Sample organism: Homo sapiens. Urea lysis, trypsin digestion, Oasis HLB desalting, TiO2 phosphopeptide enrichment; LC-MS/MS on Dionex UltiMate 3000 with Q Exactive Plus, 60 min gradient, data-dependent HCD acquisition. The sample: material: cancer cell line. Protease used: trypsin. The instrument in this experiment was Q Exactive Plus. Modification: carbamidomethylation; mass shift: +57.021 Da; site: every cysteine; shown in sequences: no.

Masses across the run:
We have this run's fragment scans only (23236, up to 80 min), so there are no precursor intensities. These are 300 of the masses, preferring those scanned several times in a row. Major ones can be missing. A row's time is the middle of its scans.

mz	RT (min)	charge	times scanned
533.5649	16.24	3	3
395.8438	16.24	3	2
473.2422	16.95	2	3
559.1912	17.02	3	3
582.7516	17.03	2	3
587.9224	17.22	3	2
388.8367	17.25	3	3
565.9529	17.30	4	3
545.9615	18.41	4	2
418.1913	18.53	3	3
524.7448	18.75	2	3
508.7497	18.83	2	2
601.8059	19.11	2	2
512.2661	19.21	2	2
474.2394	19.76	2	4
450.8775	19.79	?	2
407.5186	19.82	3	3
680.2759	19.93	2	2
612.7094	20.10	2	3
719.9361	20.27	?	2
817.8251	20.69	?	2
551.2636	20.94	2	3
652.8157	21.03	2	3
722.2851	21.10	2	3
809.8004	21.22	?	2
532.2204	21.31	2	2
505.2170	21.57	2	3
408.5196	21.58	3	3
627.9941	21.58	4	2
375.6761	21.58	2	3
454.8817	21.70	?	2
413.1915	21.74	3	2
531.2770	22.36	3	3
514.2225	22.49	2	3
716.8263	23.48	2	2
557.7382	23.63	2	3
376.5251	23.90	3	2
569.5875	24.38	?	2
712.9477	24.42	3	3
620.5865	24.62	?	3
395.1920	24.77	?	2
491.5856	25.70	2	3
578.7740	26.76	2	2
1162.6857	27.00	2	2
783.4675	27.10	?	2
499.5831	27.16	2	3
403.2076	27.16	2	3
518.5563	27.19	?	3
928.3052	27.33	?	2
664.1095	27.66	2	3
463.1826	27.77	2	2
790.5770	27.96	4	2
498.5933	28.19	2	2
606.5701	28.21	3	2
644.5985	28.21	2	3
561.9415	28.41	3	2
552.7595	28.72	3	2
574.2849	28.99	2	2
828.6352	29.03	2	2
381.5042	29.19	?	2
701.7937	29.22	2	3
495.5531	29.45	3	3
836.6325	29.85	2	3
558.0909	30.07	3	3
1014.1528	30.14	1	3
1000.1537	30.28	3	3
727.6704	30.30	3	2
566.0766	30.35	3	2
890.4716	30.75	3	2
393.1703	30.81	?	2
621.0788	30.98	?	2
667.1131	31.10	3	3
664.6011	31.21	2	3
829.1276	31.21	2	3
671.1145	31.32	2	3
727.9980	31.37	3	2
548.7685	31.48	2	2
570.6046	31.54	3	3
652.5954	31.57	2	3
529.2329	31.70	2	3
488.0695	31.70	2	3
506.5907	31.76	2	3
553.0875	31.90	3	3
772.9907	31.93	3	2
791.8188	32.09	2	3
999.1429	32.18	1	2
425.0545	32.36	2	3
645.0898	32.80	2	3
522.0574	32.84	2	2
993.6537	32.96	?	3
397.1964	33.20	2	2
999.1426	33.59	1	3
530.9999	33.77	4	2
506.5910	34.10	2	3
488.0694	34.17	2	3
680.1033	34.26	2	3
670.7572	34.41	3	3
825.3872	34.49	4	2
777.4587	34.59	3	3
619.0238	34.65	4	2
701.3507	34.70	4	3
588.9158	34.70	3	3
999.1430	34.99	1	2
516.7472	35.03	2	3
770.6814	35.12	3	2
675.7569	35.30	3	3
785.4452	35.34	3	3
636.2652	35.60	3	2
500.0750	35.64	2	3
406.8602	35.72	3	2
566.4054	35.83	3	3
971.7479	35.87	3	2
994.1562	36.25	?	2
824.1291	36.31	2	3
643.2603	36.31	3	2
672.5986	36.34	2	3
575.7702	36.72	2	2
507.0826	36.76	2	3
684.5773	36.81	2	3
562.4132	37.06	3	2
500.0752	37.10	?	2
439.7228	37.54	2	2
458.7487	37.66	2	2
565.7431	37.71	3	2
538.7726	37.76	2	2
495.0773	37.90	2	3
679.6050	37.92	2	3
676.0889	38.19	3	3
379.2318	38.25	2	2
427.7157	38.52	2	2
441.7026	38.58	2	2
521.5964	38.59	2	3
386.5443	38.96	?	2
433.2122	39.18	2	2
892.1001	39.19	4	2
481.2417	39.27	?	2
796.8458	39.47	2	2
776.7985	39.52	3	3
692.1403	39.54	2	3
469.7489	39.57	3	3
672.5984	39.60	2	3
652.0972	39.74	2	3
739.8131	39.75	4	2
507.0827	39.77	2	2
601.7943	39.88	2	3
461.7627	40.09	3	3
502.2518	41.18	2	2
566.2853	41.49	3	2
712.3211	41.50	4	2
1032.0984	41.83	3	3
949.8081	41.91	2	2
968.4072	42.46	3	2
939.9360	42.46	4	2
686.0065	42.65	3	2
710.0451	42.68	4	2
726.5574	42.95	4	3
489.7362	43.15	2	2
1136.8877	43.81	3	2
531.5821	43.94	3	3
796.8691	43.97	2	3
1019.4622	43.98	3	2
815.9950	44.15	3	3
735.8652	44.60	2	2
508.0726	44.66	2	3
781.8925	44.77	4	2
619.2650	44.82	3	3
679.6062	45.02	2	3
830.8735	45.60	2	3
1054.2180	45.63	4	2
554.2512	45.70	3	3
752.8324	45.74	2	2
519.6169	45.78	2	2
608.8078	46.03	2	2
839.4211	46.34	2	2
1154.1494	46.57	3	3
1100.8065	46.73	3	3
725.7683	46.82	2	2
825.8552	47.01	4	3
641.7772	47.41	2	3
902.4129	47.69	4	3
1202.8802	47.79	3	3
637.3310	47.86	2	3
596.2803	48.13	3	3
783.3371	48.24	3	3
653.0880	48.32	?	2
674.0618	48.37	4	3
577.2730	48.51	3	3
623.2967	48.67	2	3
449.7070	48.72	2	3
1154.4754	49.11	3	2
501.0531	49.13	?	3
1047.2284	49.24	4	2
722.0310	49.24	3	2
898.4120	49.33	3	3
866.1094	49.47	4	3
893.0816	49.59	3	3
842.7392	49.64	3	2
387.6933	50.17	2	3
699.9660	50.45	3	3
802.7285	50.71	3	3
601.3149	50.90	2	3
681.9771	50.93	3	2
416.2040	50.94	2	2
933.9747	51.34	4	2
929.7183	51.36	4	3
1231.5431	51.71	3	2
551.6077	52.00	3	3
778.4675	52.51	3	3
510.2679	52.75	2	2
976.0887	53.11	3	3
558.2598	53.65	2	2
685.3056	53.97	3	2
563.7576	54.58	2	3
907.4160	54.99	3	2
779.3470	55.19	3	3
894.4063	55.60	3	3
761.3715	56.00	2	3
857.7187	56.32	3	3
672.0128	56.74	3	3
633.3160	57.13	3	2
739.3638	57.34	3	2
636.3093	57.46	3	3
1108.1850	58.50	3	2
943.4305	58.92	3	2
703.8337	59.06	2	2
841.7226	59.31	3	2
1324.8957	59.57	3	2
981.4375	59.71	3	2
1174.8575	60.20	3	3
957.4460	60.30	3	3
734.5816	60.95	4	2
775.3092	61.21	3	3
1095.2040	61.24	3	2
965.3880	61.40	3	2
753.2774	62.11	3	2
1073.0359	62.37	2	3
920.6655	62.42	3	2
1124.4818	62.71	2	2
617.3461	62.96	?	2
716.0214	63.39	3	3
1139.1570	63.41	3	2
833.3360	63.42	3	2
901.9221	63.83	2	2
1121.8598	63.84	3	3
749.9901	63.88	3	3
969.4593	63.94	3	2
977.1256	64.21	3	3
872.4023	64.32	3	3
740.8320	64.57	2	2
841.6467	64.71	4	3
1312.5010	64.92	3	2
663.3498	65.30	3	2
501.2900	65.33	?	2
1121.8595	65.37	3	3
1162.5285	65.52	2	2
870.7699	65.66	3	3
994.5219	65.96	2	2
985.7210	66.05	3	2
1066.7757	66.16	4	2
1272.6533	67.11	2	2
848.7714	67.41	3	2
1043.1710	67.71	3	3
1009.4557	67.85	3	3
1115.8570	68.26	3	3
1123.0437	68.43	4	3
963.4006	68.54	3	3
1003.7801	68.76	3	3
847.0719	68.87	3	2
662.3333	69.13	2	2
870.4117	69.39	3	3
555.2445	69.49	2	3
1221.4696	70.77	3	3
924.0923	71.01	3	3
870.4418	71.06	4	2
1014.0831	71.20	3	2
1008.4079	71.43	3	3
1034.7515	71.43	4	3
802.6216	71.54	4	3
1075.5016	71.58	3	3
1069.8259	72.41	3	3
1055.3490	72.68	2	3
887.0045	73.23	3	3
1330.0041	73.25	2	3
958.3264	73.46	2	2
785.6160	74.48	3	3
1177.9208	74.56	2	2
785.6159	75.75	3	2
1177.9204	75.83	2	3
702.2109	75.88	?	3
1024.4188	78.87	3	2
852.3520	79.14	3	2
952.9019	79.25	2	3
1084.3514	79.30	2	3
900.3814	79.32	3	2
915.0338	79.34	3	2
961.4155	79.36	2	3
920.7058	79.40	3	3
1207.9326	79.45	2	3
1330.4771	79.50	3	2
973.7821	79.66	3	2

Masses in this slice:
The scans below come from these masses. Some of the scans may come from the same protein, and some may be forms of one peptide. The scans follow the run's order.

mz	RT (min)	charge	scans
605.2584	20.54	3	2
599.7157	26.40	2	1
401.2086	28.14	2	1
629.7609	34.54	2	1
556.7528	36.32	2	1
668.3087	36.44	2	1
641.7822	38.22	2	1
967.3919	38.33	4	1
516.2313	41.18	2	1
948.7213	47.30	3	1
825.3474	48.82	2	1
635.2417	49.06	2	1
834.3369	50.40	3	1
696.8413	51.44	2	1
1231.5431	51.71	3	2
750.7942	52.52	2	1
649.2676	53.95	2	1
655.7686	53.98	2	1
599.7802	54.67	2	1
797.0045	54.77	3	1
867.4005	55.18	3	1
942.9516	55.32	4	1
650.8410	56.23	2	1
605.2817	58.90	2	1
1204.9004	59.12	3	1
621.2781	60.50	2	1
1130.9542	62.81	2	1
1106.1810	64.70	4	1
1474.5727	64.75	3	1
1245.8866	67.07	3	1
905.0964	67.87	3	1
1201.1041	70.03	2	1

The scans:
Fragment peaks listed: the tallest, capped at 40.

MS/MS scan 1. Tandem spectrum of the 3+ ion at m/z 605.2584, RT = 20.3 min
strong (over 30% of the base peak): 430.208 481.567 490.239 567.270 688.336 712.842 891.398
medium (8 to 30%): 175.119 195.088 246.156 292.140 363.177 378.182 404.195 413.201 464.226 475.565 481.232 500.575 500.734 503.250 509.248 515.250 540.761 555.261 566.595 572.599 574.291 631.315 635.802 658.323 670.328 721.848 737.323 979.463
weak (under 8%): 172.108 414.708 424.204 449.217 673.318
Sequence: GDTPGHATPGHGGATSS(ph)AR
Certainty: 50%
Lower-ranked matches: GDTPGHATPGHGGATS(ph)SAR, probability 30%; GDTPGHATPGHGGAT(ph)SSAR, probability 15%
Protein: Splicing factor 3B subunit 1 (SF3B1, O75533)
Assigned peaks (best match): 175.119 y1, 246.156 y2, 737.323 b8, 891.398 b10, 503.250 y5-H3PO4, 574.291 y6-H3PO4, 631.315 y7-H3PO4, 688.336 y8-H3PO4, 413.201 y9-H3PO4^2+, 979.463 y11-H3PO4, 490.239 y11-H3PO4^2+, 540.761 y12-H3PO4^2+, 673.318 y15-H3PO4^2+, 721.848 y16-H3PO4^2+, 572.599 precursor-H3PO4^3+, 195.088 int(GH), 292.140 int(PGH), 363.177 int(PGHA), 464.226 int(PGHAT)

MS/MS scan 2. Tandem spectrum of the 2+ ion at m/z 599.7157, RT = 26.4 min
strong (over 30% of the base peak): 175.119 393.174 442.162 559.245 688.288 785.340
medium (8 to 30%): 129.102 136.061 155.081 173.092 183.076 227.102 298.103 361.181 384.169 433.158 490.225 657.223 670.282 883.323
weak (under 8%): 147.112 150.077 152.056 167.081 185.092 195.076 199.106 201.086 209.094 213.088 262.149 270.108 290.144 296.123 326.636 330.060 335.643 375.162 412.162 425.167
Sequence: EADPES(ph)EADR
Certainty: 99%
Protein: Golgi integral membrane protein 4 (GOLIM4, O00461)
Assigned peaks: 175.119 y1, 290.144 y2, 361.181 y3, 490.225 y4, 657.223 y5, 883.323 y7, 442.162 y7^2+, 201.086 b2, 559.245 y5-H3PO4, 688.288 y6-H3PO4, 785.340 y7-H3PO4, 393.174 y7-H3PO4^2+, 433.158 y7-H2O^2+, 183.076 b2-H2O, 298.103 b3-H2O, 173.092 a2, 185.092 int(DP-CO), 199.106 int(PE-CO), 209.094 int(PE-H2O), 213.088 int(DP), 227.102 int(PE)

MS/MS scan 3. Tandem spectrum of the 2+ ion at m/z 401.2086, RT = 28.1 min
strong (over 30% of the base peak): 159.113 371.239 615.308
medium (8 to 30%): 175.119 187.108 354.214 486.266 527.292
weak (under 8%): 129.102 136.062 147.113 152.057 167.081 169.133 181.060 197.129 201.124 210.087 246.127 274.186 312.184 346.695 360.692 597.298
Sequence: SVEDPVR
Certainty: 99%
Protein: Eukaryotic translation initiation factor 3 subunit J (EIF3J, O75822) (or a close relative)
Assigned peaks: 175.119 y1, 274.186 y2, 371.239 y3, 486.266 y4, 615.308 y5, 187.108 b2, 354.214 y3-NH3, 597.298 y5-H2O, 159.113 a2, 169.133 int(PV-CO), 197.129 int(PV)

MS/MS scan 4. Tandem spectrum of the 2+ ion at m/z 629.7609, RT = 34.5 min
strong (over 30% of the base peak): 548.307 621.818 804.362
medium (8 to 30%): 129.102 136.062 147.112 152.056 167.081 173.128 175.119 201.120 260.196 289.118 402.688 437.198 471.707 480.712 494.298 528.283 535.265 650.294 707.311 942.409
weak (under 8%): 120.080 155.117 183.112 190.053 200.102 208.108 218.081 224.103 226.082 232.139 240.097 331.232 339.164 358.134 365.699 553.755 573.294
Sequence: LSSS(ph)PGDSCLR
Certainty: 95%
Protein: Pumilio homolog 1 (PUM1, Q14671)
Assigned peaks: 175.119 y1, 535.265 y4, 650.294 y5, 707.311 y6, 804.362 y7, 402.688 y7^2+, 201.120 b2, 437.198 y8-H3PO4^2+, 480.712 y9-H3PO4^2+, 183.112 b2-H2O, 173.128 a2

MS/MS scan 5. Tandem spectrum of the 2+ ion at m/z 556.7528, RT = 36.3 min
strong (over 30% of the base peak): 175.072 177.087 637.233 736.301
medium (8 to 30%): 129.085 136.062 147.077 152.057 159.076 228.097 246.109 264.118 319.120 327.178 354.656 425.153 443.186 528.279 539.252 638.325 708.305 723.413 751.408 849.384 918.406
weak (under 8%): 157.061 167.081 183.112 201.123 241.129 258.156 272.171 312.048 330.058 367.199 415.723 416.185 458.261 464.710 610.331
Sequence: TRS(ph)PDVISSA
Certainty: 99%
Protein: Enhancer of mRNA-decapping protein 4 (EDC4, Q6P2E9)
Assigned peaks: 177.087 y2, 264.118 y3, 258.156 b2, 425.153 b3, 637.233 b5, 319.120 b5^2+, 736.301 b6, 849.384 b7, 159.076 y2-H2O, 246.109 y3-H2O, 458.261 y5-H2O, 241.129 b2-NH3, 327.178 b3-H3PO4, 539.252 b5-H3PO4, 638.325 b6-H3PO4, 751.408 b7-H3PO4, 918.406 b8-H2O, 708.305 a6, 147.077 int(SS-CO), 157.061 int(SS-H2O), 175.072 int(SS), 183.112 int(IS-H2O), 201.123 int(IS)

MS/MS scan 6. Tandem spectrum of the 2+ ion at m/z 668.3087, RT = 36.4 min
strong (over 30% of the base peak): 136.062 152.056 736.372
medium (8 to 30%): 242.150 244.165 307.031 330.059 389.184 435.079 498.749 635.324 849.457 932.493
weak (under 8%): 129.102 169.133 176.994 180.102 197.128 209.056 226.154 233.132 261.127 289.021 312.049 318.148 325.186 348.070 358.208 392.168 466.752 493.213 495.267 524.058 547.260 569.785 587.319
Sequence: AGIM(ox)ITAS(ph)HNPK
Certainty: 90%
Lower-ranked matches: AGIM(ox)IT(ph)ASHNPK, probability 5%
Protein: Phosphopentomutase (PGM2, Q96G03)
Assigned peaks (best match): 244.165 y2, 358.208 y3, 495.267 y4, 242.150 b3, 389.184 b4, 129.102 y1-H2O, 226.154 y2-H2O, 635.324 y6-H3PO4, 736.372 y7-H3PO4, 849.457 y8-H3PO4, 498.749 y9-H3PO4^2+, 325.186 b4-CH4SO, 318.148 int(GIM(ox))

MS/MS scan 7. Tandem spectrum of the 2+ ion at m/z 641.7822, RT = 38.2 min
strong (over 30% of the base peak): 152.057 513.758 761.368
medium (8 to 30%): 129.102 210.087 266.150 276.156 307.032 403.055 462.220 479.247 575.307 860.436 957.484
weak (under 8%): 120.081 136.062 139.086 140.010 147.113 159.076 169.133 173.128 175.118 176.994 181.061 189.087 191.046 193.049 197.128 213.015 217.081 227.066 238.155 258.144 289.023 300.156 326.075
Sequence: GTS(ph)PVGEIGEEK
Certainty: 99%
Protein: Protein SON (SON, P18583)
Assigned peaks: 147.113 y1, 276.156 y2, 462.220 y4, 575.307 y5, 761.368 y7, 860.436 y8, 957.484 y9, 479.247 y9^2+, 159.076 b2, 326.075 b3, 129.102 y1-H2O, 258.144 y2-H2O, 513.758 y10-H3PO4^2+, 169.133 int(PV-CO), 197.128 int(PV), 300.156 int(GEI)

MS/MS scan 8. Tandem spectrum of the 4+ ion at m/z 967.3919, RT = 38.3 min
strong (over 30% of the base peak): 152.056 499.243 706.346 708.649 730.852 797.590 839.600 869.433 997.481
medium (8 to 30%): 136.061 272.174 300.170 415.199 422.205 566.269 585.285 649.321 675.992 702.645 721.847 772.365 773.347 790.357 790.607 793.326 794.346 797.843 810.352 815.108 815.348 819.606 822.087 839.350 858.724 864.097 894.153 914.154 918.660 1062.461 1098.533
Sequence: IWDPT(ph)PSHT(ph)PAGAAT(ph)PGRGDT(ph)PGHATPGHGGATSSAR
Certainty: 30%
Lower-ranked matches: IWDPTPS(ph)HT(ph)PAGAAT(ph)PGRGDT(ph)PGHATPGHGGATSSAR, probability 20%; IWDPT(ph)PS(ph)HT(ph)PAGAATPGRGDT(ph)PGHATPGHGGATSSAR, probability 15%; IWDPT(ph)PS(ph)HTPAGAAT(ph)PGRGDT(ph)PGHATPGHGGATSSAR, probability 15%
Protein: Splicing factor 3B subunit 1 (SF3B1, O75533)
Assigned peaks (best match): 649.321 y7, 706.346 y8, 422.205 y9^2+, 997.481 y11, 499.243 y11^2+, 1098.533 y12, 585.285 y13^2+, 730.852 y16^2+, 1062.461 y22^2+, 708.649 y22^3+, 300.170 b2, 415.199 b3, 721.847 y16-H2O^2+, 772.365 y17-H3PO4^2+, 272.174 a2

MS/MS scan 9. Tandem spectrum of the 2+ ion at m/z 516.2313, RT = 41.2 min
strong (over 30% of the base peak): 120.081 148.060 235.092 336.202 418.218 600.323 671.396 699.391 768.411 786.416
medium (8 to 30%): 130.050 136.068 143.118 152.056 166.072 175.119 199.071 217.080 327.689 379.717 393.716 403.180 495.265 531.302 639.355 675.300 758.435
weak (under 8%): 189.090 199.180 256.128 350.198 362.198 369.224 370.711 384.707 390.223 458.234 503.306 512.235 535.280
Sequence: FNRIS(ph)VSE
Certainty: 99%
Protein: mRNA decay activator protein ZFP36 (ZFP36, P26651)
Assigned peaks: 148.060 y1, 235.092 y2, 418.218 b3, 531.302 b4, 130.050 y1-H2O, 217.080 y2-H2O, 403.180 y4-H3PO4, 600.323 b5-H3PO4, 699.391 b6-H3PO4, 350.198 b6-H3PO4^2+, 786.416 b7-H3PO4, 393.716 b7-H3PO4^2+, 390.223 a3, 503.306 a4, 120.081 immonium F

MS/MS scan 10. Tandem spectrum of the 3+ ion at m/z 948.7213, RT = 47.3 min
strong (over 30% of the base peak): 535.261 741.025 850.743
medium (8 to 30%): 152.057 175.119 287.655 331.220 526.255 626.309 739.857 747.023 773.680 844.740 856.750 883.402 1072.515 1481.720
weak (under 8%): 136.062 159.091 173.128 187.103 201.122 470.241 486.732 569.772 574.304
Sequence: LTDPHRAPS(ph)DTGS(ph)LS(ph)PPWDQDRR
Certainty: 40%
Lower-ranked matches: LT(ph)DPHRAPSDTGS(ph)LS(ph)PPWDQDRR, probability 20%; LTDPHRAPS(ph)DT(ph)GSLS(ph)PPWDQDRR, probability 10%; LT(ph)DPHRAPSDT(ph)GSLS(ph)PPWDQDRR, probability 10%
Protein: Melanoma inhibitory activity protein 2 (MIA2, Q96PC5)
Assigned peaks (best match): 175.119 y1, 331.220 y2, 574.304 y4, 287.655 y4^2+, 486.732 y7^2+, 535.261 y8^2+, 526.255 y8-H2O^2+, 569.772 y9-H3PO4^2+, 626.309 y10-H3PO4^2+, 1072.515 b10-H3PO4, 159.091 immonium W

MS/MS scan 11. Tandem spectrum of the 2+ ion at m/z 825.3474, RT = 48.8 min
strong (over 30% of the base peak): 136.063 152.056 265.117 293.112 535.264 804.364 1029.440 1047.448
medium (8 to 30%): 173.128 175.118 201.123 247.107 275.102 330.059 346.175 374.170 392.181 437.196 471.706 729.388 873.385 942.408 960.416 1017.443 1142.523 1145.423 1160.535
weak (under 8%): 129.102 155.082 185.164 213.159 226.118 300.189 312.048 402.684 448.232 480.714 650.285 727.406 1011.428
Against scan 4, the neutral mass is about 391.17 Da heavier. Shared peaks include that scan's y1, y4, y5, y7 and y7^2+.
Sequence: EYVLSSS(ph)PGDSCLR
Certainty: 99%
Protein: Pumilio homolog 1 (PUM1, Q14671)
Assigned peaks: 175.118 y1, 448.232 y3, 535.264 y4, 650.285 y5, 804.364 y7, 402.684 y7^2+, 1145.423 y10, 293.112 b2, 392.181 b3, 873.385 y8-H3PO4, 437.196 y8-H3PO4^2+, 960.416 y9-H3PO4, 480.714 y9-H3PO4^2+, 1047.448 y10-H3PO4, 1160.535 y11-H3PO4, 275.102 b2-H2O, 374.170 b3-H2O, 1017.443 b10-H3PO4, 265.117 a2, 155.082 int(PG), 173.128 int(LS-CO), 185.164 int(VL-CO), 201.123 int(LS), 213.159 int(VL), 300.189 int(VLS)

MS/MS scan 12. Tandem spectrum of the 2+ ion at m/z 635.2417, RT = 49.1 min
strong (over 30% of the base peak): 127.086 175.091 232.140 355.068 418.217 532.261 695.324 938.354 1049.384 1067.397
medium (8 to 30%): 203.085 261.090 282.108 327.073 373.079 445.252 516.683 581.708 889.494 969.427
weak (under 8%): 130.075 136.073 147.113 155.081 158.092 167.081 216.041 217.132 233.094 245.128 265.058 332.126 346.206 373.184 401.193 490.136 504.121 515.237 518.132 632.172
Sequence: AMEY(ph)YNWGR
Certainty: 99%
Protein: Linker for activation of T-cells family member 2 (LAT2, Q9GZY6)
Assigned peaks: 232.140 y2, 418.217 y3, 532.261 y4, 695.324 y5, 938.354 y6, 1067.397 y7, 203.085 b2, 332.126 b3, 158.092 y1-NH3, 401.193 y3-NH3, 515.237 y4-NH3, 1049.384 y7-H2O, 175.091 a2, 233.094 int(ME-CO), 261.090 int(ME), 355.068 int(EY(ph)-H2O), 373.079 int(EY(ph)), 504.121 int(MEY(ph)), 136.073 immonium Y, 216.041 immonium Y(ph)

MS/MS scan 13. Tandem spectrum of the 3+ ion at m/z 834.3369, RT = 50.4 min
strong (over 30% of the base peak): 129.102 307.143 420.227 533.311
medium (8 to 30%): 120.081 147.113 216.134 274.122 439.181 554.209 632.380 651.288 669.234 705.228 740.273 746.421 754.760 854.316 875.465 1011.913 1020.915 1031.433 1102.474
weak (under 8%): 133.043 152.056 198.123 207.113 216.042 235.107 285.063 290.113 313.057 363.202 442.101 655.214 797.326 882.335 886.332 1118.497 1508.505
Sequence: FSKPPEDDDANS(ph)Y(ph)ENVLICK
Certainty: 99%
Protein: Linker for activation of T-cells family member 2 (LAT2, Q9GZY6)
Assigned peaks: 147.113 y1, 307.143 y2, 420.227 y3, 533.311 y4, 632.380 y5, 746.421 y6, 875.465 y7, 1118.497 y8, 235.107 b2, 363.202 b3, 1031.433 b9, 1102.474 b10, 129.102 y1-H2O, 290.113 y2-NH3, 651.288 y10-H3PO4^2+, 1020.915 y17-H3PO4^2+, 886.332 b15-H3PO4^2+, 207.113 a2, 198.123 int(SK-H2O), 216.134 int(SK), 274.122 int(IC), 439.181 int(PPED), 554.209 int(PPEDD), 669.234 int(PPEDDD), 120.081 immonium F, 133.043 immonium C(cam), 216.042 immonium Y(ph)

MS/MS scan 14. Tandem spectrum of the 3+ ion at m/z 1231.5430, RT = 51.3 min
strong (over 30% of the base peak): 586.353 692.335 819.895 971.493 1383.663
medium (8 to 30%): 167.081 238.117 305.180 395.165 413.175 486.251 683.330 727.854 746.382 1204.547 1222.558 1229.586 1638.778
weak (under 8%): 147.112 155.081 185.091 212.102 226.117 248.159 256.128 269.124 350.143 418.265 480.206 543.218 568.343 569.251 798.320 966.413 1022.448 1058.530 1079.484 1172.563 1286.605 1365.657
Sequence: (ac)-AEPSAATQSHSISS(ph)SSFGAEPSAPGGGGSPGACPALGTK
Certainty: 25%
Lower-ranked matches: (ac)-AEPSAATQSHSISSS(ph)SFGAEPSAPGGGGSPGACPALGTK, probability 20%; (ac)-AEPSAATQSHSISSSS(ph)FGAEPSAPGGGGSPGACPALGTK, probability 20%; (ac)-AEPSAATQSHSIS(ph)SSSFGAEPSAPGGGGSPGACPALGTK, probability 10%
Protein: Reticulon-3 (RTN3, O95197)
Assigned peaks (best match): 147.112 y1, 248.159 y2, 305.180 y3, 418.265 y4, 586.353 y6, 746.382 y7, 971.493 y10, 486.251 y10^2+, 1058.530 y11, 1172.563 y13, 1229.586 y14, 1286.605 y15, 1383.663 y16, 692.335 y16^2+, 727.854 y17^2+, 1638.778 y19, 819.895 y19^2+, 569.251 b6, 1022.448 b10, 1222.558 b12, 568.343 y6-H2O, 1365.657 y16-H2O, 683.330 y16-H2O^2+, 480.206 b5-H2O, 1204.547 b12-H2O, 155.081 int(PG), 167.081 int(PS-H2O), 185.091 int(PS), 212.102 int(PGG), 226.117 int(APG), 238.117 int(PSA-H2O), 256.128 int(PSA), 269.124 int(PGGG), 413.175 int(PGGGGS)

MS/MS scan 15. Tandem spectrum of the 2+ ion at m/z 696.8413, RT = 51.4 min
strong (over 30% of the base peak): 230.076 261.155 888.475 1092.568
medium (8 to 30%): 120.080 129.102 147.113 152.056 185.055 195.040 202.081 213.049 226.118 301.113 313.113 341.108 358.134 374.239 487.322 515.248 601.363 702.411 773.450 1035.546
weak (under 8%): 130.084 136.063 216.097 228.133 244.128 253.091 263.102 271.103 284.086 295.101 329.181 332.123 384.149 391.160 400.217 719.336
Sequence: DNAGFDATNILNK
Certainty: 99%
Protein: T-complex protein 1 subunit eta (CCT7, Q99832)
Assigned peaks: 147.113 y1, 261.155 y2, 374.239 y3, 487.322 y4, 601.363 y5, 702.411 y6, 773.450 y7, 888.475 y8, 1035.546 y9, 1092.568 y10, 230.076 b2, 301.113 b3, 358.134 b4, 129.102 y1-H2O, 130.084 y1-NH3, 244.128 y2-NH3, 213.049 b2-NH3, 284.086 b3-NH3, 341.108 b4-NH3, 202.081 a2, 216.097 int(TN), 228.133 int(NI), 263.102 int(FD), 329.181 int(TNI), 391.160 int(AGFD), 400.217 int(ATNI), 120.080 immonium F

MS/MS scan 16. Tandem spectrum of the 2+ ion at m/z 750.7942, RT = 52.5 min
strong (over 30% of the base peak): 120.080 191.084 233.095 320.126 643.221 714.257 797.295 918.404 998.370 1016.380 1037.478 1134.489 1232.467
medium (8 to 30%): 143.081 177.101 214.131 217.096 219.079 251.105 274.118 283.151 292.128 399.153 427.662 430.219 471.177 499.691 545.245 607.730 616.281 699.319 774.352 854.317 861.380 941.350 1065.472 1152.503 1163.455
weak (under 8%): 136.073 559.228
Sequence: RGS(ph)FDATGSGFSMT
Certainty: 99%
Protein: Plectin (PLEC, Q15149)
Assigned peaks: 251.105 y2, 214.131 b2, 643.221 b5, 714.257 b6, 1016.380 b10, 1163.455 b11, 233.095 y2-H2O, 320.126 y3-H2O, 283.151 b3-H3PO4, 430.219 b4-H3PO4, 545.245 b5-H3PO4, 616.281 b6-H3PO4, 797.295 b7-H2O, 399.153 b7-H2O^2+, 774.352 b8-H3PO4, 854.317 b8-H2O, 427.662 b8-H2O^2+, 861.380 b9-H3PO4, 941.350 b9-H2O, 471.177 b9-H2O^2+, 918.404 b10-H3PO4, 998.370 b10-H2O, 499.691 b10-H2O^2+, 1065.472 b11-H3PO4, 1152.503 b12-H3PO4, 1232.467 b12-H2O, 191.084 int(SM-CO), 219.079 int(SM), 274.118 int(SGF-H2O), 292.128 int(SGF), 120.080 immonium F

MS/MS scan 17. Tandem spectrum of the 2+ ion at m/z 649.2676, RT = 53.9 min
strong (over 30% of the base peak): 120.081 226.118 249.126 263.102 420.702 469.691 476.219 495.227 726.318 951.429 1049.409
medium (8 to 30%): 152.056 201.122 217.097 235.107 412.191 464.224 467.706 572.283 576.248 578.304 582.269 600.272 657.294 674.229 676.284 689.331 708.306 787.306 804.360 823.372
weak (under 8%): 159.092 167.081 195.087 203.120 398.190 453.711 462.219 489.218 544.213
Sequence: FDLSHGS(ph)PQMV
Certainty: 99%
Protein: Kinase suppressor of Ras 1 (KSR1, Q8IVT5)
Assigned peaks: 249.126 y2, 263.102 b2, 600.272 b5, 657.294 b6, 1049.409 b9, 582.269 b5-H2O, 726.318 b7-H3PO4, 823.372 b8-H3PO4, 412.191 b8-H3PO4^2+, 951.429 b9-H3PO4, 476.219 b9-H3PO4^2+, 235.107 a2, 572.283 a5, 195.087 int(HG), 201.122 int(LS), 226.118 int(PQ), 120.081 immonium F

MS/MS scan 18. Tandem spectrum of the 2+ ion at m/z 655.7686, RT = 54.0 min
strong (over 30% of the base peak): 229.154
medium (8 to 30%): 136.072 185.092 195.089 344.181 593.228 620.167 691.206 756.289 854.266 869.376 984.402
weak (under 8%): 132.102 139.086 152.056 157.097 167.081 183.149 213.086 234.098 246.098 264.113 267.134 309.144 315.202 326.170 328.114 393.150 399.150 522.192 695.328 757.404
Sequence: HGS(ph)EEAYIDPI
Certainty: 99%
Protein: Linker for activation of T-cells family member 2 (LAT2, Q9GZY6)
Assigned peaks: 132.102 y1, 229.154 y2, 344.181 y3, 195.089 b2, 620.167 b5, 691.206 b6, 854.266 b7, 326.170 y3-H2O, 393.150 b4-H3PO4, 522.192 b5-H3PO4, 593.228 b6-H3PO4, 756.289 b7-H3PO4, 869.376 b8-H3PO4, 984.402 b9-H3PO4, 185.092 int(DP-CO), 213.086 int(DP)

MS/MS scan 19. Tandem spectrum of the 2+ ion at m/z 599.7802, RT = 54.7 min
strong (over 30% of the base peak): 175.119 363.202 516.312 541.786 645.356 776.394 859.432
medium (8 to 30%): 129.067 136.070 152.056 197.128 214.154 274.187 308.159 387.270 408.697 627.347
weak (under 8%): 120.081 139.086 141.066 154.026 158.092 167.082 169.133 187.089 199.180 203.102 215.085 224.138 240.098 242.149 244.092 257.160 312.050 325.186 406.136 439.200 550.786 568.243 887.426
Sequence: QIT(ph)MEELVR
Certainty: 99%
Protein: Plectin (PLEC, Q15149)
Assigned peaks: 175.119 y1, 274.187 y2, 387.270 y3, 516.312 y4, 645.356 y5, 776.394 y6, 242.149 b2, 158.092 y1-NH3, 257.160 y2-NH3, 627.347 y5-H2O, 859.432 y7-H3PO4, 224.138 b2-H2O, 325.186 b3-H3PO4, 406.136 b3-NH3, 214.154 a2, 550.786 precursor-H3PO4^2+

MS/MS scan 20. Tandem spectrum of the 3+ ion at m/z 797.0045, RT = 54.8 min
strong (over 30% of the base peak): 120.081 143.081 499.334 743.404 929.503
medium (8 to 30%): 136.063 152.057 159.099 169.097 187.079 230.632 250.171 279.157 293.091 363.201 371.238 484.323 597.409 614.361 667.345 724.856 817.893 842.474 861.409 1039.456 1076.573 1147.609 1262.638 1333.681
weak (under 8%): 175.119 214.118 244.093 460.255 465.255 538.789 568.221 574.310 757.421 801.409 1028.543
Sequence: AAAGDS(ph)DSWDADAFSVEDPVRK
Certainty: 95%
Protein: Eukaryotic translation initiation factor 3 subunit J (EIF3J, O75822)
Assigned peaks: 499.334 y4, 250.171 y4^2+, 614.361 y5, 743.404 y6, 842.474 y7, 929.503 y8, 465.255 y8^2+, 1076.573 y9, 538.789 y9^2+, 1147.609 y10, 574.310 y10^2+, 1262.638 y11, 1333.681 y12, 667.345 y12^2+, 724.856 y13^2+, 817.893 y14^2+, 861.409 y15^2+, 143.081 b2, 214.118 b3, 363.201 y6-H2O^2+, 1039.456 y19-H3PO4^2+, 244.093 int(AGD), 120.081 immonium F

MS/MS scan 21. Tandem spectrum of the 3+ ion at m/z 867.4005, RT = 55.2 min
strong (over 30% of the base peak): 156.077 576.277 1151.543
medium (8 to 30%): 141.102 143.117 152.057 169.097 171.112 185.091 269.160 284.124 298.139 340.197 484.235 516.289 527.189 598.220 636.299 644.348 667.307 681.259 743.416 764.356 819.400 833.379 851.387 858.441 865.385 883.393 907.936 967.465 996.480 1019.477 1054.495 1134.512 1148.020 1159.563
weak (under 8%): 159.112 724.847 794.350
Sequence: ATEPPPSQEGASPAEPSVY(ph)ATLAIH
Certainty: 90%
Protein: Leukocyte immunoglobulin-like receptor subfamily B member 4 (LILRB4, Q8NHJ6)
Assigned peaks: 156.077 y1, 269.160 y2, 340.197 y3, 967.465 y8, 484.235 y8^2+, 1054.495 y9, 1151.543 y10, 576.277 y10^2+, 724.847 y13^2+, 667.307 y12-H2O^2+, 284.124 b3-H2O, 1134.512 b12-H2O, 141.102 int(PA-CO), 169.097 int(PA), 185.091 int(PS), 298.139 int(PAE), 527.189 int(PSVY(ph)), 636.299 int(PPPSQE)

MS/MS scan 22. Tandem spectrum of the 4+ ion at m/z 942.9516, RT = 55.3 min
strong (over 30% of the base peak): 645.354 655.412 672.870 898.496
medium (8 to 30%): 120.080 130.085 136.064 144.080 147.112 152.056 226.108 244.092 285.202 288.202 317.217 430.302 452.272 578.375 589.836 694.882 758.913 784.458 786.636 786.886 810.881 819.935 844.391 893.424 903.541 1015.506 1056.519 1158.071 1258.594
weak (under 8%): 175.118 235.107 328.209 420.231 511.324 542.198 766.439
Sequence: RKPPVPLDWAEVQS(ph)QGEETNASDQQNEPQLGLK
Certainty: 40%
Lower-ranked matches: RKPPVPLDWAEVQSQGEET(ph)NASDQQNEPQLGLK, probability 35%; RKPPVPLDWAEVQSQGEETNAS(ph)DQQNEPQLGLK, probability 10%
Protein: SUMO-activating enzyme subunit 2 (UBA2, Q9UBT2)
Assigned peaks (best match): 147.112 y1, 317.217 y3, 430.302 y4, 655.412 y6, 328.209 y6^2+, 784.458 y7, 898.496 y8, 285.202 b2, 578.375 b5, 903.541 b8, 452.272 b8^2+, 645.354 b11^2+, 694.882 b12^2+, 758.913 b13^2+, 130.085 y1-NH3, 766.439 y7-H2O, 1158.071 b21-H3PO4^2+, 244.092 int(DQ)

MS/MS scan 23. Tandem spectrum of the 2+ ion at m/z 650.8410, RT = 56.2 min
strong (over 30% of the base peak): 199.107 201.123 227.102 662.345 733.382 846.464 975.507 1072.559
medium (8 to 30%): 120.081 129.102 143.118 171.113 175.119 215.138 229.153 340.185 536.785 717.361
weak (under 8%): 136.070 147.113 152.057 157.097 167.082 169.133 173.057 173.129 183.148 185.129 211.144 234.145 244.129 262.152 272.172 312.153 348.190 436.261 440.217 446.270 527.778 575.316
Sequence: DIPEIASEALSR
Certainty: 99%
Protein: Enhancer of mRNA-decapping protein 4 (EDC4, Q6P2E9)
Assigned peaks: 175.119 y1, 262.152 y2, 446.270 y4, 575.316 y5, 662.345 y6, 733.382 y7, 846.464 y8, 975.507 y9, 1072.559 y10, 536.785 y10^2+, 527.778 y10-H2O^2+, 201.123 a2, 183.148 int(IP-CO), 185.129 int(IA), 199.107 int(PE-CO), 211.144 int(IP), 227.102 int(PE), 340.185 int(IPE)

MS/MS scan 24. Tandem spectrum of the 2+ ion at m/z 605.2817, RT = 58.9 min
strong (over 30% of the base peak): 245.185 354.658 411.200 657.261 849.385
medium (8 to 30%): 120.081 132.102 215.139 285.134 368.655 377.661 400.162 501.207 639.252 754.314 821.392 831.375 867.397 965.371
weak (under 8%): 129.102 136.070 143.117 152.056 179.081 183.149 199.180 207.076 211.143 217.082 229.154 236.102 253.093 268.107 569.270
Sequence: FHDTSS(ph)PLLI
Certainty: 70%
Lower-ranked matches: FHDTS(ph)SPLLI, probability 25%
Protein: Epidermal growth factor receptor substrate 15 (EPS15, P42566)
Assigned peaks (best match): 132.102 y1, 245.185 y2, 285.134 b2, 400.162 b3, 501.207 b4, 965.371 b8, 657.261 b6-H3PO4, 754.314 b7-H3PO4, 377.661 b7-H3PO4^2+, 867.397 b8-H3PO4, 120.081 immonium F

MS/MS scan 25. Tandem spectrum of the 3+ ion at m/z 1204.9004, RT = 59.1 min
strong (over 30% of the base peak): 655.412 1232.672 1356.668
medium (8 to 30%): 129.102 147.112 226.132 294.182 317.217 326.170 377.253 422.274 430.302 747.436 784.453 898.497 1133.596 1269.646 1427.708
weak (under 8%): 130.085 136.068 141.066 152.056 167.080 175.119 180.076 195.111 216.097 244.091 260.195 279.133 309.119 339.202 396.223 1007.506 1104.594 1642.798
Sequence: KPPVPLDWAEVQS(ph)QGEETNASDQQNEPQLGLK
Certainty: 85%
Protein: SUMO-activating enzyme subunit 2 (UBA2, Q9UBT2)
Assigned peaks: 147.112 y1, 260.195 y2, 317.217 y3, 430.302 y4, 655.412 y6, 784.453 y7, 898.497 y8, 1269.646 y11, 1356.668 y12, 1427.708 y13, 1642.798 y15, 422.274 b4, 747.436 b7, 1133.596 b10, 1232.672 b11, 129.102 y1-H2O, 130.085 y1-NH3, 195.111 int(PP), 216.097 int(TN), 244.091 int(DQ), 294.182 int(PPV), 326.170 int(PLD), 339.202 int(PQL), 396.223 int(PQLG)

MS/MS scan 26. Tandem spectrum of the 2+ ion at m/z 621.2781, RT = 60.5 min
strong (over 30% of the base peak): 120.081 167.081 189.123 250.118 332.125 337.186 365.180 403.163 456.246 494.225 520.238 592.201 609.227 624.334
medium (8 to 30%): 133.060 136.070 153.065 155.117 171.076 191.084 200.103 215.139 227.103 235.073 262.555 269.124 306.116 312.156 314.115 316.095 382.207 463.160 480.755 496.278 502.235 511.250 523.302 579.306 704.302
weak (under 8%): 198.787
Sequence: QAS(ph)IELPSM(ox)AV
Certainty: 99%
Protein: Lymphocyte-specific protein 1 (LSP1, P33241)
Assigned peaks: 189.123 y2, 520.238 y5, 200.103 b2, 609.227 b5, 456.246 y5-CH4SO, 502.235 y5-H2O, 269.124 b3-H3PO4, 382.207 b4-H3PO4, 463.160 b4-NH3, 511.250 b5-H3PO4, 592.201 b5-NH3, 624.334 b6-H3PO4, 704.302 b6-H2O, 314.115 int(PSM(ox)-H2O), 332.125 int(PSM(ox)), 403.163 int(PSM(ox)A)

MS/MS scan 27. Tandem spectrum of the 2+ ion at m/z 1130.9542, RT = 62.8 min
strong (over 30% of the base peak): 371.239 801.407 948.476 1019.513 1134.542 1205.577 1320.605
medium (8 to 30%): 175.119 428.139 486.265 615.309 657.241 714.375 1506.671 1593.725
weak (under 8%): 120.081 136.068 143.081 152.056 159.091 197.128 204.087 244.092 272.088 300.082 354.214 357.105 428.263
Against scan 20, the neutral mass is about 128.10 Da lighter. Recurring here: that scan's b2. Moved by the same mass: scan 20's y4 to 371.239 (y3 here), y5 to 486.265 (y4 here), y6 to 615.309 (y5 here), y7 to 714.375 (y6 here), y8 to 801.407 (y7 here).
Sequence: AAAGDS(ph)DSWDADAFSVEDPVR
Certainty: 95%
Protein: Eukaryotic translation initiation factor 3 subunit J (EIF3J, O75822)
Assigned peaks: 175.119 y1, 371.239 y3, 486.265 y4, 615.309 y5, 714.375 y6, 801.407 y7, 948.476 y8, 1019.513 y9, 1134.542 y10, 1205.577 y11, 1320.605 y12, 1506.671 y13, 1593.725 y14, 143.081 b2, 354.214 y3-NH3, 657.241 b8-H3PO4, 197.128 int(PV), 244.092 int(AGD), 120.081 immonium F, 159.091 immonium W

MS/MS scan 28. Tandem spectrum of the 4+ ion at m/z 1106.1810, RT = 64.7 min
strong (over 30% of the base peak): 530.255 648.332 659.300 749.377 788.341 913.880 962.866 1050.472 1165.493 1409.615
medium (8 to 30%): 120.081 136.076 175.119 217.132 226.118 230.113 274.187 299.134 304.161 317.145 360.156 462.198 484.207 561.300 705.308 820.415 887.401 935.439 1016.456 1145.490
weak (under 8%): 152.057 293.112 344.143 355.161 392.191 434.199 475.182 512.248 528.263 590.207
Sequence: TQSYPTDWS(ph)DDESNNPFSSTDANGDSNPFDDDATSGTEVR
Certainty: 25%
Lower-ranked matches: TQSYPTDWSDDES(ph)NNPFSSTDANGDSNPFDDDATSGTEVR, probability 15%; TQSYPTDWSDDESNNPFS(ph)STDANGDSNPFDDDATSGTEVR, probability 10%; TQSYPTDWSDDESNNPFSS(ph)TDANGDSNPFDDDATSGTEVR, probability 10%
Protein: Isoform 2 of Protein kinase C and casein kinase substrate in neurons protein 2 (PACSIN2, Q9UNF0-2) (or a close relative), if the peptide is right
Assigned peaks (best match): 175.119 y1, 274.187 y2, 561.300 y5, 648.332 y6, 749.377 y7, 820.415 y8, 935.439 y9, 1050.472 y10, 1165.493 y11, 1409.615 y13, 705.308 y13^2+, 230.113 b2, 317.145 b3, 299.134 b3-H2O, 462.198 b4-H2O, 360.156 int(PFD), 475.182 int(PFDD), 590.207 int(PFDDD), 120.081 immonium F, 136.076 immonium Y

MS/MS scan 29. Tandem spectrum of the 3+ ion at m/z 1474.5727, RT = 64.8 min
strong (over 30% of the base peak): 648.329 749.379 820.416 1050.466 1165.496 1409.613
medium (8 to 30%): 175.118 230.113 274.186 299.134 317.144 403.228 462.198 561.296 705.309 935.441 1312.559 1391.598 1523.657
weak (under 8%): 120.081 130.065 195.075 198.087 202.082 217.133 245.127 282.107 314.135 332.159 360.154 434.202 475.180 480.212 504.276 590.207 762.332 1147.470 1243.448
Sequence: TQSYPTDWS(ph)DDESNNPFSSTDANGDSNPFDDDATSGTEVR
Certainty: 20%
Lower-ranked matches: TQSYPTDWSDDES(ph)NNPFSSTDANGDSNPFDDDATSGTEVR, probability 15%; TQSYPTDWSDDESNNPFS(ph)STDANGDSNPFDDDATSGTEVR, probability 15%; TQSYPTDWSDDESNNPFSS(ph)TDANGDSNPFDDDATSGTEVR, probability 15%
Protein: Isoform 2 of Protein kinase C and casein kinase substrate in neurons protein 2 (PACSIN2, Q9UNF0-2) (or a close relative), if the peptide is right
Assigned peaks (best match): 175.118 y1, 274.186 y2, 403.228 y3, 504.276 y4, 561.296 y5, 648.329 y6, 749.379 y7, 820.416 y8, 935.441 y9, 1050.466 y10, 1165.496 y11, 1312.559 y12, 1409.613 y13, 705.309 y13^2+, 1523.657 y14, 762.332 y14^2+, 230.113 b2, 317.144 b3, 480.212 b4, 1391.598 y13-H2O, 299.134 b3-H2O, 462.198 b4-H2O, 202.082 int(SN), 217.133 int(PF-CO), 245.127 int(PF), 314.135 int(PTD), 332.159 int(PFS), 360.154 int(PFD), 475.180 int(PFDD), 590.207 int(PFDDD), 120.081 immonium F

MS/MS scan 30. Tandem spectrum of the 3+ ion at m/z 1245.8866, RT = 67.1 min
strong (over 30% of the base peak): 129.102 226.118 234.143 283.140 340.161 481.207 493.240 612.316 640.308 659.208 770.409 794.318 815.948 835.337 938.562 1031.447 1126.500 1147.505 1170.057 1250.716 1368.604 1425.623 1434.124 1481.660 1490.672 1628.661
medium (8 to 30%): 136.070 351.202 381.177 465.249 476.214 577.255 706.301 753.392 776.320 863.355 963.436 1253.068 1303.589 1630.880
Sequence: LGPQNFIDETS(ph)DIENLLKEEEDYKEENNDSK
Certainty: 45%
Lower-ranked matches: LGPQNFIDET(ph)SDIENLLKEEEDYKEENNDSK, probability 45%
Protein: Ribosome biogenesis protein BMS1 homolog (BMS1, Q14692)
Assigned peaks (best match): 234.143 y2, 577.255 y5, 706.301 y6, 835.337 y7, 963.436 y8, 1126.500 y9, 1628.661 y13, 1170.057 y19^2+, 770.409 b7, 129.102 y1-H2O, 493.240 b5-NH3, 640.308 b6-NH3, 753.392 b7-NH3, 283.140 int(GPQ), 340.161 int(PQN)

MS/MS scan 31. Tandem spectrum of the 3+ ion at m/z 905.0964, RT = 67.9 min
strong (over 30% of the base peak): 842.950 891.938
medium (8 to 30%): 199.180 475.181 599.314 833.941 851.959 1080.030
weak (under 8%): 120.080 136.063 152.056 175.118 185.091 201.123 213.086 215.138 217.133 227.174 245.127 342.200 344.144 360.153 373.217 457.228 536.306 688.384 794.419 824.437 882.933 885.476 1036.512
Sequence: ILDDPFDDPPDLLIPDRS(ph)PEPTR
Certainty: 99%
Protein: Peptidyl-prolyl cis-trans isomerase-like 4 (PPIL4, Q8WUA2)
Assigned peaks: 175.118 y1, 373.217 y3, 599.314 y5, 891.938 y15^2+, 227.174 b2, 342.200 b3, 457.228 b4, 824.437 y7-H3PO4, 1036.512 y9-H3PO4, 688.384 y12-H3PO4^2+, 794.419 y14-H3PO4^2+, 842.950 y15-H3PO4^2+, 882.933 y15-H2O^2+, 1080.030 y19-H3PO4^2+, 199.180 a2, 185.091 int(DP-CO), 213.086 int(DP), 217.133 int(PF-CO), 245.127 int(PF), 344.144 int(LDD), 360.153 int(DPF), 475.181 int(DDPF), 536.306 int(PPDLL), 120.080 immonium F

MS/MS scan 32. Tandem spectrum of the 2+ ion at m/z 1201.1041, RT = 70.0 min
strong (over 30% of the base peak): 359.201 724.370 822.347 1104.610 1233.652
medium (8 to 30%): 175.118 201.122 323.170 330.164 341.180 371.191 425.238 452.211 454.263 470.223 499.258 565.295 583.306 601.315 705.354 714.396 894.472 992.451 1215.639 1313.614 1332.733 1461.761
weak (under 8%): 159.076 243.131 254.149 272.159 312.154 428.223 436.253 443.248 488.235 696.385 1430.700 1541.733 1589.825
Sequence: SALSLELQEVEPLGLPQAS(ph)PSR
Certainty: 99%
Protein: Enhancer of mRNA-decapping protein 4 (EDC4, Q6P2E9)
Assigned peaks: 175.118 y1, 359.201 y3, 822.347 y7, 992.451 y9, 1430.700 y13, 159.076 b2, 272.159 b3, 601.315 b6, 714.396 b7, 428.223 y4-H3PO4, 499.258 y5-H3PO4, 724.370 y7-H3PO4, 894.472 y9-H3PO4, 1104.610 y11-H3PO4, 1233.652 y12-H3PO4, 1313.614 y12-H2O, 1332.733 y13-H3PO4, 1461.761 y14-H3PO4, 1541.733 y14-H2O, 1589.825 y15-H3PO4, 254.149 b3-H2O, 341.180 b4-H2O, 454.263 b5-H2O, 583.306 b6-H2O, 696.385 b7-H2O, 201.122 int(LS), 243.131 int(LE), 312.154 int(SLE-H2O), 330.164 int(SLE), 371.191 int(ELQ), 443.248 int(LSLE)

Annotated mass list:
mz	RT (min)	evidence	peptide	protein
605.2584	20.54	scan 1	GDTPGHATPGHGGATSS(ph)AR (site uncertain)	SF3B1
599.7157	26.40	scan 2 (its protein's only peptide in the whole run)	EADPES(ph)EADR	GOLIM4 (rests on one peptide)
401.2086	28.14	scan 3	SVEDPVR	EIF3J (or a close relative)
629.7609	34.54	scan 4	LSSS(ph)PGDSCLR	PUM1
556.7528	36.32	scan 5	TRS(ph)PDVISSA	EDC4
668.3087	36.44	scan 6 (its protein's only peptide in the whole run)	AGIM(ox)ITAS(ph)HNPK (site uncertain)	PGM2 (rests on one peptide)
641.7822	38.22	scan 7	GTS(ph)PVGEIGEEK	SON
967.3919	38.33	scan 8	IWDPT(ph)PSHT(ph)PAGAAT(ph)PGRGDT(ph)PGHATPGHGGATSSAR (site uncertain)	SF3B1
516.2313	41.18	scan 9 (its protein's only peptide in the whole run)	FNRIS(ph)VSE	ZFP36 (rests on one peptide)
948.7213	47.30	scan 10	LTDPHRAPS(ph)DTGS(ph)LS(ph)PPWDQDRR (site uncertain)	MIA2
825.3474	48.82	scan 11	EYVLSSS(ph)PGDSCLR	PUM1
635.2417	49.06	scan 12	AMEY(ph)YNWGR	LAT2
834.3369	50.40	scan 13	FSKPPEDDDANS(ph)Y(ph)ENVLICK	LAT2
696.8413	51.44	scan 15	DNAGFDATNILNK	CCT7
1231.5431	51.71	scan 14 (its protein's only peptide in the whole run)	(ac)-AEPSAATQSHSISS(ph)SSFGAEPSAPGGGGSPGACPALGTK (site uncertain)	RTN3 (rests on one peptide)
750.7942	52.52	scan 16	RGS(ph)FDATGSGFSMT	PLEC
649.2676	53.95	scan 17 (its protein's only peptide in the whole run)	FDLSHGS(ph)PQMV	KSR1 (rests on one peptide)
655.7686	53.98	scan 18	HGS(ph)EEAYIDPI	LAT2
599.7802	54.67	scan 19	QIT(ph)MEELVR	PLEC
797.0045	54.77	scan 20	AAAGDS(ph)DSWDADAFSVEDPVRK	EIF3J
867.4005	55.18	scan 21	ATEPPPSQEGASPAEPSVY(ph)ATLAIH	LILRB4
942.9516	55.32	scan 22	RKPPVPLDWAEVQS(ph)QGEETNASDQQNEPQLGLK (site uncertain)	UBA2
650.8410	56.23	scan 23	DIPEIASEALSR	EDC4
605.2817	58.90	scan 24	FHDTSS(ph)PLLI (site uncertain)	EPS15
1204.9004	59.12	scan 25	KPPVPLDWAEVQS(ph)QGEETNASDQQNEPQLGLK	UBA2
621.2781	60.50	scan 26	QAS(ph)IELPSM(ox)AV	LSP1
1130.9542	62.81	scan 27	AAAGDS(ph)DSWDADAFSVEDPVR	EIF3J
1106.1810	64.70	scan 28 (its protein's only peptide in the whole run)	TQSYPTDWS(ph)DDESNNPFSSTDANGDSNPFDDDATSGTEVR (only a guess)	PACSIN2 (or a close relative), if the peptide is right (rests on one peptide)
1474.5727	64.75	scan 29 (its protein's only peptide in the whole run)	TQSYPTDWS(ph)DDESNNPFSSTDANGDSNPFDDDATSGTEVR (only a guess)	PACSIN2 (or a close relative), if the peptide is right (rests on one peptide)
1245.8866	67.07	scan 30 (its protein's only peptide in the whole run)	LGPQNFIDETS(ph)DIENLLKEEEDYKEENNDSK (site uncertain)	BMS1 (rests on one peptide)
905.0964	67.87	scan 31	ILDDPFDDPPDLLIPDRS(ph)PEPTR	PPIL4
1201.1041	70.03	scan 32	SALSLELQEVEPLGLPQAS(ph)PSR	EDC4

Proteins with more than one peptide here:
- Scans 1 and 8: 2 peptides of Splicing factor 3B subunit 1 (SF3B1, O75533). These scans cover residues 253-289 of its 1304 residues.
- Scans 3, 20 and 27: 3 peptides of Eukaryotic translation initiation factor 3 subunit J (EIF3J, O75822). These scans cover residues 6-27 of its 258 residues. 1 of the peptides could also come from a close relative.
- Scans 4 and 11: 2 peptides of Pumilio homolog 1 (PUM1, Q14671). These scans cover residues 223-236 of its 1186 residues.
- Scans 5, 23 and 32: 3 peptides of Enhancer of mRNA-decapping protein 4 (EDC4, Q6P2E9). These scans cover residues 705-736 and 743-754 of its 1401 residues.
- Scans 12, 13 and 18: 3 peptides of Linker for activation of T-cells family member 2 (LAT2, Q9GZY6). These scans cover residues 104-143 of its 243 residues.
- Scans 16 and 19: 2 peptides of Plectin (PLEC, Q15149). These scans cover residues 4028-4036 and 4640-4653 of its 4684 residues.
- Scans 22 and 25: 2 peptides of SUMO-activating enzyme subunit 2 (UBA2, Q9UBT2). These scans cover residues 276-308 of its 640 residues.